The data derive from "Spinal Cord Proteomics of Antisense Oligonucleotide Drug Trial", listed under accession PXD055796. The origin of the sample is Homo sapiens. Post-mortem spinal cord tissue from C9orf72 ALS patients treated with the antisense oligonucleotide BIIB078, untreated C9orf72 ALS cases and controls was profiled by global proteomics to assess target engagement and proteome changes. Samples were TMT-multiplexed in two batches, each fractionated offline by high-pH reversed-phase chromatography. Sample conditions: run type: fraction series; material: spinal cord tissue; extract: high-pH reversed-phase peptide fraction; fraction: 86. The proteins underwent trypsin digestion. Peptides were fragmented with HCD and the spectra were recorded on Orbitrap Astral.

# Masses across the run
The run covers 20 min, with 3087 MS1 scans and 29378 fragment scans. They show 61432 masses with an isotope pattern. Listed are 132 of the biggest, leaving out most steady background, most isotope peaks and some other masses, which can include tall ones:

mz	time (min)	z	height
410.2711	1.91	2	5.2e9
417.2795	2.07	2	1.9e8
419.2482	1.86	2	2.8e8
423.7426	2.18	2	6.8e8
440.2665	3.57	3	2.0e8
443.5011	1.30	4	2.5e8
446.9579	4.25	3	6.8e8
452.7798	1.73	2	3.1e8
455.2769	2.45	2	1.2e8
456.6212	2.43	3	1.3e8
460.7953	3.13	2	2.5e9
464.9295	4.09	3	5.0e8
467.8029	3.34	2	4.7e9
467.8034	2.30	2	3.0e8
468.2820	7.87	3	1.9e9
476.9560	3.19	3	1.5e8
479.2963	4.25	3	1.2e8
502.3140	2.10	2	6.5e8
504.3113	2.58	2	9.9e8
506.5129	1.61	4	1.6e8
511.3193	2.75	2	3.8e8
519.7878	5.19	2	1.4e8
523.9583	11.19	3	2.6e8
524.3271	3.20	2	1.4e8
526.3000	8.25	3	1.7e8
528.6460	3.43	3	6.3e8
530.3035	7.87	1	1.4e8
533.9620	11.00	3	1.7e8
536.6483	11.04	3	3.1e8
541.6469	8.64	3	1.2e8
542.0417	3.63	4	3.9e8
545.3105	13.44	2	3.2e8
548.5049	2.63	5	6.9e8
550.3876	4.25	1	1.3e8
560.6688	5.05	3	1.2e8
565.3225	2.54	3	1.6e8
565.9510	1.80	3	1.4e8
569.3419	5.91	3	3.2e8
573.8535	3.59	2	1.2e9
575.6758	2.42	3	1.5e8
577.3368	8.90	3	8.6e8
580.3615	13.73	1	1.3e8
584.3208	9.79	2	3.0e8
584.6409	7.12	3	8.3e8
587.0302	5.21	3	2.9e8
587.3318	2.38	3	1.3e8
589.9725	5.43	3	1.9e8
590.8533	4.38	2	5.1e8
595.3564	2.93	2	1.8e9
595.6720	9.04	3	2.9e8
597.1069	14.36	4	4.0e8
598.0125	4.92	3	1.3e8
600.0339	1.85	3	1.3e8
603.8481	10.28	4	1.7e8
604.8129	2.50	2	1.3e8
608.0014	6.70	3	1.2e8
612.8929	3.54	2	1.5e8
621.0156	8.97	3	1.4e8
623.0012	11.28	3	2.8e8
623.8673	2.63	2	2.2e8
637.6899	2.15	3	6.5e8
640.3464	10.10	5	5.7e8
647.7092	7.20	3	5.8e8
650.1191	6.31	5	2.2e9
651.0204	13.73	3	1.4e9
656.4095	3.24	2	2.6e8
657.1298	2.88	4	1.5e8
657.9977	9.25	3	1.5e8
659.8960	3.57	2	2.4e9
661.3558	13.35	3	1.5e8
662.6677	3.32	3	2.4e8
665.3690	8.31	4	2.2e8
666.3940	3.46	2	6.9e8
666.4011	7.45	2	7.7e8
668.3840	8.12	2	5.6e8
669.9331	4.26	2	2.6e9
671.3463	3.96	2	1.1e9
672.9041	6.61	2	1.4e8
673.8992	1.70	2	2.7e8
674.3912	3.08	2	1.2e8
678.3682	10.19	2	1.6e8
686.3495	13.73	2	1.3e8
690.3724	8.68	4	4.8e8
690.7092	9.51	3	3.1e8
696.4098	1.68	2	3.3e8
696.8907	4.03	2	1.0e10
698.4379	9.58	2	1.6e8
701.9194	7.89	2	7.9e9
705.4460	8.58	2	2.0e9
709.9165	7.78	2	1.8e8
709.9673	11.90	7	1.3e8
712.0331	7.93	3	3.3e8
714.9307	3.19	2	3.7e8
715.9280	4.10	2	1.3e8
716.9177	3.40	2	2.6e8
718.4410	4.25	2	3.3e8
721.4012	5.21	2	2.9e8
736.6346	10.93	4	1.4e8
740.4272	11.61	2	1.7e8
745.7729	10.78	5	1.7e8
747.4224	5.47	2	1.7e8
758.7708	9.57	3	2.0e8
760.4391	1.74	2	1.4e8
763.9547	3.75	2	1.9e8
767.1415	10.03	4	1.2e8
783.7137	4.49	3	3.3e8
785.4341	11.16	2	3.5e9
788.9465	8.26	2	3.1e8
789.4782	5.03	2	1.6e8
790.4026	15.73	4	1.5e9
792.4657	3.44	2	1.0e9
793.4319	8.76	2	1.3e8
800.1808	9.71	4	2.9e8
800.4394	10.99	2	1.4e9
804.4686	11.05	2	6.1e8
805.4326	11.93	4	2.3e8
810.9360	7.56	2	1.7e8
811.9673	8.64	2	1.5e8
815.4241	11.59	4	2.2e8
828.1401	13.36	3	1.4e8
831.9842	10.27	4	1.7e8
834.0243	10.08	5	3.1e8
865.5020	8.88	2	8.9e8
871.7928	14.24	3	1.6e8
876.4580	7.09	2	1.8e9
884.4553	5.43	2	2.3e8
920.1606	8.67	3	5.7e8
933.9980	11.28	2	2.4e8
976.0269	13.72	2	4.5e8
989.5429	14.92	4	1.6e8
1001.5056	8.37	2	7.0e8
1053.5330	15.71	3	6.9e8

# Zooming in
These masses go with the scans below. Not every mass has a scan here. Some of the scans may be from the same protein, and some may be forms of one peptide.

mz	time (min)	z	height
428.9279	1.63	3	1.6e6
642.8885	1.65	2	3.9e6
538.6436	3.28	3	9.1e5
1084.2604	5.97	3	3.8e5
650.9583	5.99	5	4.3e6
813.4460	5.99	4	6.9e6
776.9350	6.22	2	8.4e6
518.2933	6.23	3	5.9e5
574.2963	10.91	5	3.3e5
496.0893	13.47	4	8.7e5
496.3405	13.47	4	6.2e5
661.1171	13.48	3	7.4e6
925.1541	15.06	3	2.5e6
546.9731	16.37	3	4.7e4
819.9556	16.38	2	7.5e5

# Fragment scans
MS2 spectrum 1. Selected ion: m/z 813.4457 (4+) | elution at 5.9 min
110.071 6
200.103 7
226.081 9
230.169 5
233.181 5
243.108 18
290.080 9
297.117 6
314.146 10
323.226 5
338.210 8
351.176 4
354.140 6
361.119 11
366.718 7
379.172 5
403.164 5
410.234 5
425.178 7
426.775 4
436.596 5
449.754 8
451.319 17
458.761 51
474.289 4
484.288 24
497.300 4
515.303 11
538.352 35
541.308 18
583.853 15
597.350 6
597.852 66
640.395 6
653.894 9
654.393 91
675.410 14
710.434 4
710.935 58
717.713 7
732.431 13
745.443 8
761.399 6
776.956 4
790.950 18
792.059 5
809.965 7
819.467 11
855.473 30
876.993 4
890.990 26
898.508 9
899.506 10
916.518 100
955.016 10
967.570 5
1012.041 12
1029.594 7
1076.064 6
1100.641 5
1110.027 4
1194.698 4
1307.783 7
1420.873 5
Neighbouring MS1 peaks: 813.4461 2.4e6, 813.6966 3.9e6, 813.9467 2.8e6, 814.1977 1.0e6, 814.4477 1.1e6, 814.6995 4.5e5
Peptide matches:
1. (tmtpro)-K(tmtpro)DDGGIIIC(cam)EAQNQALPSGHSK(tmtpro) (very high)
From: Cell adhesion molecule 4 (CADM4, Q8NFZ8)
Fragment annotation: immonium H (110.071) | AQ internal (200.103) | QN internal (243.108) | C(cam)E internal (290.080) | AQN internal (314.146) | y3^2+ (338.210) | C(cam)EA internal (361.119) | y4^2+ (366.718) | PSGH internal (379.172) | IC(cam)E internal (403.164) | y5^2+ (410.234) | b2^2+ (426.775) | y6-H2O^2+ (449.754) | y1 (451.319) | y6^2+ (458.761) | b3^2+ (484.288) | y7^2+ (515.303) | y2 (538.352) | b5^2+ (541.308) | b6^2+ (597.852) | b7^2+ (654.393) | y3 (675.410) | b8^2+ (710.935) | y4 (732.431) | b9^2+ (790.950) | y5 (819.467) | b10^2+ (855.473) | b11^2+ (890.990) | y6-H2O (898.508) | y6-H2O isotope (899.506) | y6 (916.518) | b12^2+ (955.016) | b3 (967.570) | b13^2+ (1012.041) | y7 (1029.594) | b14^2+ (1076.064) | y8 (1100.641) | b6 (1194.698) | b7 (1307.783) | b8 (1420.873)

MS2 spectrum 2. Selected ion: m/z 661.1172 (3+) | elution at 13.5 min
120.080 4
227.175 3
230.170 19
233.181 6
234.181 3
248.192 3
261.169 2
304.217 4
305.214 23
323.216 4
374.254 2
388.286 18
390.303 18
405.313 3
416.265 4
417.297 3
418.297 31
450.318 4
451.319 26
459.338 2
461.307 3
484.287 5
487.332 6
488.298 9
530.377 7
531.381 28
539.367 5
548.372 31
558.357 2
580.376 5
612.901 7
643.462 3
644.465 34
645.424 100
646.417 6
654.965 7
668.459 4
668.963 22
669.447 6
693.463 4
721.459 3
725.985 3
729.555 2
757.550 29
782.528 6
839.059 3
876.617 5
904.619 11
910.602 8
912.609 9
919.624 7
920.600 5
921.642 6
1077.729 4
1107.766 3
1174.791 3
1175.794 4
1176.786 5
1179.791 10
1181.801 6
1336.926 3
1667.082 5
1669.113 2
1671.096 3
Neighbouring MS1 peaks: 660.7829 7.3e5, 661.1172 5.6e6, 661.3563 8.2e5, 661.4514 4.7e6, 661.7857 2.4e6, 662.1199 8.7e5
Peptide matches:
1. (tmtpro)-ILLLFK(tmtpro)PPK(tmtpro) (very high)
From: Band 3 anion transport protein (SLC4A1, P02730)
Fragment annotation: immonium F (120.080) | LL internal (227.175) | whole tag (305.214) | y3^2+ (323.216) | a1 (390.303) | b1 (418.297) | y1 (451.319) | b2 (531.381) | y4^2+ (539.367) | y2 (548.372) | FK(tmtpro) internal (580.376) | y5^2+ (612.901) | b3 (644.465) | y3 (645.424) | b6^2+ (668.963) | y6^2+ (669.447) | LFK(tmtpro) internal (693.463) | y7^2+ (725.985) | a4 (729.555) | b4 (757.550) | y8^2+ (782.528) | b5 (904.619) | y4 (1077.729) | b6 (1336.926)

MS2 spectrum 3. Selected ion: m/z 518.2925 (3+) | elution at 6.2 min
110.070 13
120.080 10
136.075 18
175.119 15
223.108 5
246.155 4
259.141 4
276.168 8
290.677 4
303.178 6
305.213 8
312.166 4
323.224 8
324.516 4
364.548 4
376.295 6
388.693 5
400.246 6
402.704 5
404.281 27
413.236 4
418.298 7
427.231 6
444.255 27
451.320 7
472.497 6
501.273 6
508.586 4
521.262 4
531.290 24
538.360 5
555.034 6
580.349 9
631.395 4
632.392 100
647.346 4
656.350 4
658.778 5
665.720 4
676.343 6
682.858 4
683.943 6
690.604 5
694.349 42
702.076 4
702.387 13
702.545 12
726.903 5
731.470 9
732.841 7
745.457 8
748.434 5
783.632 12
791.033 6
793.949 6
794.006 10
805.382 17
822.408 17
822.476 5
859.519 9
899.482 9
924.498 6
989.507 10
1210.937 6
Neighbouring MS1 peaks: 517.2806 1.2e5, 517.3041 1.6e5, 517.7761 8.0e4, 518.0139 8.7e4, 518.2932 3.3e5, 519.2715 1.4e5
Peptide matches:
1. (tmtpro)-VLDVQYSPTAR (very high)
From: Cell adhesion molecule 4 (CADM4, Q8NFZ8)
Fragment annotation: immonium Y (136.075) | y1 (175.119) | y2 (246.155) | whole tag (305.213) | y7-H2O^2+ (402.704) | b1 (404.281) | y4-NH3 (427.231) | y4 (444.255) | y5 (531.290) | b3 (632.392) | y6-H2O (676.343) | y6 (694.349) | y7-NH3 (805.382) | y7 (822.408) | b5 (859.519)

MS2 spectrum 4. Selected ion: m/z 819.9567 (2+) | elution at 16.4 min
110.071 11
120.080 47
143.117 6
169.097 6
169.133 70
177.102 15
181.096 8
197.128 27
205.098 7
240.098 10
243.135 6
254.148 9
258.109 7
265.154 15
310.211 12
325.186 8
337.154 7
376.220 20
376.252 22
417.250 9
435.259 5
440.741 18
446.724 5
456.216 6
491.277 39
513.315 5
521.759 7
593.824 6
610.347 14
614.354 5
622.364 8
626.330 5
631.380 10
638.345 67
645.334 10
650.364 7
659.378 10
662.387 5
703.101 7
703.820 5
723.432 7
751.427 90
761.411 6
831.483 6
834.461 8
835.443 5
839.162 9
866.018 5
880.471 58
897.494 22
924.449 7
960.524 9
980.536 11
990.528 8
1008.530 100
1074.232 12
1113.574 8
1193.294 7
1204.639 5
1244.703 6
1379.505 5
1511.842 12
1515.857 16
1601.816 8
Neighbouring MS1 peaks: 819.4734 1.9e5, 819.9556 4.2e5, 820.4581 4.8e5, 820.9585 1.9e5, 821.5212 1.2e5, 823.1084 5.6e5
Peptide matches:
1. (tmtpro)-ADFLEQPVLGFV (very high)
From: Band 3 anion transport protein (SLC4A1, P02730)
Fragment annotation: immonium F (120.080) | PV-CO internal (169.133) | GF-CO internal (177.102) | PV internal (197.128) | GF internal (205.098) | EQ-H2O internal (240.098) | LE internal (243.135) | EQ internal (258.109) | y2 (265.154) | PVL internal (310.211) | QPV internal (325.186) | b1 (376.252) | y4-H2O (417.250) | y4 (435.259) | b2 (491.277) | a3 (610.347) | y6 (631.380) | b3 (638.345) | a4 (723.432) | b4 (751.427) | b5 (880.471) | a6 (980.536) | b6-H2O (990.528) | b6 (1008.530) | b8 (1204.639)

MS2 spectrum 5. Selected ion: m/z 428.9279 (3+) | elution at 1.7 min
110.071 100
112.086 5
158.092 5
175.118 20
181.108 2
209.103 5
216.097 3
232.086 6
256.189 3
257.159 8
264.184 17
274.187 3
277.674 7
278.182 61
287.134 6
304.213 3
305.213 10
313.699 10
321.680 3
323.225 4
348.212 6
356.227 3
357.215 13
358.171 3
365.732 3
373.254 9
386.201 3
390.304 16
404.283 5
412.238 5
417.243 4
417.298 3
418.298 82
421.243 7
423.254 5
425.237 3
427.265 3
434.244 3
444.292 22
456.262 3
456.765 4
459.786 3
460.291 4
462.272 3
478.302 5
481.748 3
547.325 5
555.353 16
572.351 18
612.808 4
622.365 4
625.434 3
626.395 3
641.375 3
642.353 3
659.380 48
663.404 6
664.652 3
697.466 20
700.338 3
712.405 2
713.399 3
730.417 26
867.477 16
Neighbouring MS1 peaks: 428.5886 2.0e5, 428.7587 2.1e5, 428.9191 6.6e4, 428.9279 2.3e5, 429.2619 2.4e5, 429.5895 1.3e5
Peptide matches:
1. (tmtpro)-IHASQAVVR (very high)
From: Cell adhesion molecule 4 (CADM4, Q8NFZ8)
Fragment annotation: immonium H (110.071) | immonium R-NH3 (112.086) | y1-NH3 (158.092) | y1 (175.118) | HA-CO internal (181.108) | HA internal (209.103) | SQ internal (216.097) | y2-NH3 (257.159) | y2 (274.187) | b2^2+ (278.182) | ASQ internal (287.134) | whole tag (305.213) | b3^2+ (313.699) | y6-NH3^2+ (321.680) | b4-H2O^2+ (348.212) | y3-NH3 (356.227) | b4^2+ (357.215) | ASQA internal (358.171) | y3 (373.254) | SQAV internal (386.201) | a1 (390.304) | b5-H2O^2+ (412.238) | b1 (418.298) | b5^2+ (421.243) | p-NH3^3+ (423.254) | y8-H2O^2+ (425.237) | y4-NH3 (427.265) | y8^2+ (434.244) | y4 (444.292) | b6^2+ (456.765) | b8-NH3^2+ (547.325) | b2 (555.353) | y5 (572.351) | b3 (626.395) | y6-H2O (641.375) | y6-NH3 (642.353) | y6 (659.380) | y7-H2O (712.405) | y7-NH3 (713.399) | y7 (730.417) | y8 (867.477)

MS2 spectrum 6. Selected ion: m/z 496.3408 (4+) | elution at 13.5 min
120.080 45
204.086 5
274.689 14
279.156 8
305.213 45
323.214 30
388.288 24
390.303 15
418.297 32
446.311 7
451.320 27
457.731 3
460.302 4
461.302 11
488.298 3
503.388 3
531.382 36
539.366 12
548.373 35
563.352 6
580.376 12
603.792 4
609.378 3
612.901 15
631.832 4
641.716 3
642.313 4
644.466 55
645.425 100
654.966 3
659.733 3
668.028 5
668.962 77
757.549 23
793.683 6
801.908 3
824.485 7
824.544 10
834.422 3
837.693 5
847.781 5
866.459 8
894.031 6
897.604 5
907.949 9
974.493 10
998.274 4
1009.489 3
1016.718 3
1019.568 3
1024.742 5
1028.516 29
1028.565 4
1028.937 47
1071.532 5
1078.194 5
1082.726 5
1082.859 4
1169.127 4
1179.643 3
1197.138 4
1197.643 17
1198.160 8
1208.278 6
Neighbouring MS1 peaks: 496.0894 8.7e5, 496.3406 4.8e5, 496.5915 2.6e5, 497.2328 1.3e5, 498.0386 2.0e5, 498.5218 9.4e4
Peptide matches:
1. (tmtpro)-ILLLFK(tmtpro)PPK(tmtpro) with an M+1 precursor (very high)
From: Band 3 anion transport protein (SLC4A1, P02730)
Fragment annotation: immonium F (120.080) | y2^2+ (274.689) | whole tag (305.213) | y3^2+ (323.214) | a1 (390.303) | b1 (418.297) | y1 (451.320) | a2 (503.388) | b2 (531.382) | y4^2+ (539.366) | y2 (548.373) | FK(tmtpro) internal (580.376) | y5^2+ (612.901) | b3 (644.466) | y3 (645.425) | b6^2+ (668.962) | b4 (757.549)

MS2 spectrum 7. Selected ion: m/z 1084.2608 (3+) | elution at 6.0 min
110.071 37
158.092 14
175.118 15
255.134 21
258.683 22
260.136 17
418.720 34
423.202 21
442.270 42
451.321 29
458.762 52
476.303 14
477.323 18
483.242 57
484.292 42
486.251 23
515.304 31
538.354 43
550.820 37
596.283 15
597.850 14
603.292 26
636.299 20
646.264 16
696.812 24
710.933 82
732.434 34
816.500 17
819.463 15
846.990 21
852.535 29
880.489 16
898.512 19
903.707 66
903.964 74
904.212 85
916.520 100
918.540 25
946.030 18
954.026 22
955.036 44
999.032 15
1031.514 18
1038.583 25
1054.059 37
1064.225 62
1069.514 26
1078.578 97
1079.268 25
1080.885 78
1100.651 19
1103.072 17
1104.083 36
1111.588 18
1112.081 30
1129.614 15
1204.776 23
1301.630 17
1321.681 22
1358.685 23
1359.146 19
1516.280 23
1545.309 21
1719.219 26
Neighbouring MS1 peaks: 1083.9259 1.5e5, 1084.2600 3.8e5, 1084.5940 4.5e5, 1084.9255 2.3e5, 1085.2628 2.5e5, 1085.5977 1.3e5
The same neutral mass as scan 1, at another charge and at about the same time. Recurring here: scan 1's y1, y2, y4, y5, y6, y6^2+, y7^2+ and y8.
Peptide matches:
1. (tmtpro)-K(tmtpro)DDGGIIIC(cam)EAQNQALPSGHSK(tmtpro) (very high)
From: Cell adhesion molecule 4 (CADM4, Q8NFZ8)
Fragment annotation: immonium H (110.071) | y1 (451.321) | y6^2+ (458.762) | b3^2+ (484.292) | y7^2+ (515.304) | y2 (538.354) | y8^2+ (550.820) | b6^2+ (597.850) | b8^2+ (710.933) | y4 (732.434) | y5 (819.463) | b2 (852.535) | y6-H2O (898.512) | y6 (916.520) | b12-H2O^2+ (946.030) | b12^2+ (955.036) | p-NH3^3+ (1078.578) | y8 (1100.651) | b15-NH3^2+ (1103.072) | b15^2+ (1111.588) | b15^2+ isotope (1112.081)

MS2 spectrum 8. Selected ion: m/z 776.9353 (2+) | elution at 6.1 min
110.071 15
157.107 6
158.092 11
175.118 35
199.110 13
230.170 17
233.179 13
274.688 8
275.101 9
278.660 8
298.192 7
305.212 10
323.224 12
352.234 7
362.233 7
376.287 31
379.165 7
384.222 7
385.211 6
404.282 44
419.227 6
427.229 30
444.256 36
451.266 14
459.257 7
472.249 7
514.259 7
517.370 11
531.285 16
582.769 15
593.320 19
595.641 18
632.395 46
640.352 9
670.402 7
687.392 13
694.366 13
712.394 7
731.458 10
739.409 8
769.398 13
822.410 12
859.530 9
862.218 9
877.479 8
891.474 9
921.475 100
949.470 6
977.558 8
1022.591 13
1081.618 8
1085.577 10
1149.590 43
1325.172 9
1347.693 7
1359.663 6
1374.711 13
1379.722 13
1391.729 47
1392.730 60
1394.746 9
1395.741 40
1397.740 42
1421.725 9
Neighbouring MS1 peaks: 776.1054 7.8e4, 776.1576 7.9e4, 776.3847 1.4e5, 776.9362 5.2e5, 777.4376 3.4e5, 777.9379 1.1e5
The same neutral mass as scan 3, at another charge and at about the same time. Shared peaks include scan 3's b1, b3, b5, y1, y4, y5 and y7.
Peptide matches:
1. (tmtpro)-VLDVQYSPTAR (very high)
From: Cell adhesion molecule 4 (CADM4, Q8NFZ8)
Fragment annotation: y1-H2O (157.107) | y1-NH3 (158.092) | y1 (175.118) | whole tag (305.212) | a1 (376.287) | b1 (404.282) | y4-NH3 (427.229) | y4 (444.256) | y5-NH3 (514.259) | b2 (517.370) | y5 (531.285) | b3 (632.395) | b4 (731.458) | y7 (822.410) | b5 (859.530) | y8 (921.475) | b6 (1022.591) | y10 (1149.590)

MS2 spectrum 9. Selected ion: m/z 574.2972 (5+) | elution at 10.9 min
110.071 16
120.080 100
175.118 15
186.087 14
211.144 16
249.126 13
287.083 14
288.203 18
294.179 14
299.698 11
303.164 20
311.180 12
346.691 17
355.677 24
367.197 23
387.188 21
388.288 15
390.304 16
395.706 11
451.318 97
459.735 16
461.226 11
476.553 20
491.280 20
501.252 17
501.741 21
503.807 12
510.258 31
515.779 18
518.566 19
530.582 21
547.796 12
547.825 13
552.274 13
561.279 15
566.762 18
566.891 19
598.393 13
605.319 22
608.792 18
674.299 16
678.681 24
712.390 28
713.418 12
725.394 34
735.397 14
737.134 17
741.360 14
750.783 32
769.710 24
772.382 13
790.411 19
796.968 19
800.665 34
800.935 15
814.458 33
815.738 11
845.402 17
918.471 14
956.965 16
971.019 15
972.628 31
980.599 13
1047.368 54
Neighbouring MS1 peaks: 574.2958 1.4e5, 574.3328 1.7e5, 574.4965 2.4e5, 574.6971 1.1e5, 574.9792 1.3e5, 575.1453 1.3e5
Peptide matches:
1. (tmtpro)-GENQGQTFTC(cam)GSALSPITDFK(tmtpro) with an M+1 precursor (high)
From: A-type potassium channel modulatory protein DPP6 (DPP6, P42658)
Fragment annotation: immonium F (120.080) | y2^2+ (299.698) | y1 (451.318) | b2 (491.280) | y6-H2O^2+ (503.807) | y7-NH3^2+ (547.796) | y2 (598.393) | b3 (605.319) | y3 (713.418) | b5-H2O (772.382) | b5 (790.411) | y4 (814.458) | b6 (918.471)

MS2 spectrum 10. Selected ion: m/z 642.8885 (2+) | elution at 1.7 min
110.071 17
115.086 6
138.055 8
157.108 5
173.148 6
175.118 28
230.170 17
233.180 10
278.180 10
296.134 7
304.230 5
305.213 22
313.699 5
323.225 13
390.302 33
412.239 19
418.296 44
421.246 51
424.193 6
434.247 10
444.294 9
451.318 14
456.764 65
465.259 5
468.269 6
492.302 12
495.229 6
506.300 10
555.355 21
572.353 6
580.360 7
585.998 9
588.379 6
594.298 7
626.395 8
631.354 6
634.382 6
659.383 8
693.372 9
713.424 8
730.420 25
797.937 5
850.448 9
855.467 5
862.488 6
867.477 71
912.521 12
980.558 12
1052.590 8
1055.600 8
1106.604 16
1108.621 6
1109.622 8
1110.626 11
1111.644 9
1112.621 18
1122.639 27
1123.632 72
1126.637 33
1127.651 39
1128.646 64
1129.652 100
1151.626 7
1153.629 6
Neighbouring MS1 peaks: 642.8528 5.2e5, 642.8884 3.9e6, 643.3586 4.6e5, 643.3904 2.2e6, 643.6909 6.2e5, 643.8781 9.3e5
Same neutral mass as scan 5, at another charge and at about the same time. Shared peaks include that scan's b6^2+, y1, y4, y5, y6, y7, y8 and y8^2+.
Peptide matches:
1. (tmtpro)-IHASQAVVR (very high)
From: Cell adhesion molecule 4 (CADM4, Q8NFZ8)
Fragment annotation: immonium H (110.071) | y1-H2O (157.108) | y1 (175.118) | HAS internal (296.134) | whole tag (305.213) | a1 (390.302) | b5-H2O^2+ (412.239) | b1 (418.296) | b5^2+ (421.246) | HASQ internal (424.193) | y8^2+ (434.247) | y4 (444.294) | b6^2+ (456.764) | b7^2+ (506.300) | b2 (555.355) | y5 (572.353) | b3 (626.395) | p-NH3^2+ (634.382) | y6 (659.383) | b4 (713.424) | y7 (730.420) | y8-NH3 (850.448) | y8 (867.477) | b6 (912.521)

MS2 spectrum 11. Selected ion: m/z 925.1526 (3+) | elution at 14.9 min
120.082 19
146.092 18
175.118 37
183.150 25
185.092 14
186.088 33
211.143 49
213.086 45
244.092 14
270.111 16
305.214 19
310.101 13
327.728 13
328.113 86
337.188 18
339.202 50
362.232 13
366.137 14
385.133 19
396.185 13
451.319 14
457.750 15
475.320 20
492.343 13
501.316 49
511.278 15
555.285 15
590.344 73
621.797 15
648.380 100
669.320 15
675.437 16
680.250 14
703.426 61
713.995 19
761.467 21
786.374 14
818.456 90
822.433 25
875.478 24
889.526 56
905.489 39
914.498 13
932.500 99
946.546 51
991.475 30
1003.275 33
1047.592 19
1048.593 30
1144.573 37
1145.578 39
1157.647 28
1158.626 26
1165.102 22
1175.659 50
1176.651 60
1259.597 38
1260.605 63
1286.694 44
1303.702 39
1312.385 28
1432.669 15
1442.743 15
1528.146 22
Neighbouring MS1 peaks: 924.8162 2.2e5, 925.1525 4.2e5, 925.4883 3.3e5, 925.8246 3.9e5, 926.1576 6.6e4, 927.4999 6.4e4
Peptide matches:
1. (tmtpro)-GLDLN(deam)GGPDDPLQQTGQLFGGLVR with an M+1 precursor (high)
From: Band 3 anion transport protein (SLC4A1, P02730)
Fragment annotation: immonium F (120.082) | y1 (175.118) | PL-CO internal (183.150) | PD-CO internal (185.092) | GQ internal (186.088) | PL internal (211.143) | PD internal (213.086) | whole tag (305.214) | PDD internal (328.113) | PLQ internal (339.202) | b1 (362.232) | GPDD internal (385.133) | b2 (475.320) | y5 (501.316) | b3 (590.344) | y6 (648.380) | a4 (675.437) | b4 (703.426) | y7 (761.467) | b5 (818.456) | b6 (875.478) | y8 (889.526) | b7-H2O (914.498) | b7 (932.500) | y9 (946.546) | y10 (1047.592) | y10 isotope (1048.593) | b9 (1144.573) | b9 isotope (1145.578) | y11-H2O (1157.647) | y11-NH3 (1158.626) | y11 (1175.659) | b10 (1259.597) | b10 isotope (1260.605) | y12-NH3 (1286.694) | y12 (1303.702)

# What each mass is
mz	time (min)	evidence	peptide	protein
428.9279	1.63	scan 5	(tmtpro)-IHASQAVVR	CADM4
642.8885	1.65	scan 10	(tmtpro)-IHASQAVVR	CADM4
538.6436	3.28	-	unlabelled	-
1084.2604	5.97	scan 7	(tmtpro)-K(tmtpro)DDGGIIIC(cam)EAQNQALPSGHSK(tmtpro)	CADM4
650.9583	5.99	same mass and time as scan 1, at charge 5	(tmtpro)-K(tmtpro)DDGGIIIC(cam)EAQNQALPSGHSK(tmtpro)	CADM4
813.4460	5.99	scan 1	(tmtpro)-K(tmtpro)DDGGIIIC(cam)EAQNQALPSGHSK(tmtpro)	CADM4
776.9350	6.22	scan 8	(tmtpro)-VLDVQYSPTAR	CADM4
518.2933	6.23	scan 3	(tmtpro)-VLDVQYSPTAR	CADM4
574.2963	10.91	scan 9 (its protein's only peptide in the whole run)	(tmtpro)-GENQGQTFTC(cam)GSALSPITDFK(tmtpro) with an M+1 precursor	DPP6 (rests on one peptide)
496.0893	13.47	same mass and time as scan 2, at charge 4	(tmtpro)-ILLLFK(tmtpro)PPK(tmtpro)	SLC4A1
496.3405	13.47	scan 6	(tmtpro)-ILLLFK(tmtpro)PPK(tmtpro) with an M+1 precursor	SLC4A1
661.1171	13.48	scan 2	(tmtpro)-ILLLFK(tmtpro)PPK(tmtpro)	SLC4A1
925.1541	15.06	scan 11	(tmtpro)-GLDLN(deam)GGPDDPLQQTGQLFGGLVR with an M+1 precursor	SLC4A1
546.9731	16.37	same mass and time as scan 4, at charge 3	(tmtpro)-ADFLEQPVLGFV	SLC4A1
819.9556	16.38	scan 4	(tmtpro)-ADFLEQPVLGFV	SLC4A1

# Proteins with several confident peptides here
- Scans 1, 3, 5, 7, 8 and 10: 3 peptides of Cell adhesion molecule 4 (CADM4, Q8NFZ8). These scans cover residues 191-212 and 217-236 of its 388 residues.
- Scans 2, 4, 6 and 11: 3 peptides of Band 3 anion transport protein (SLC4A1, P02730). These scans cover residues 234-245, 361-384 and 809-817 of its 911 residues.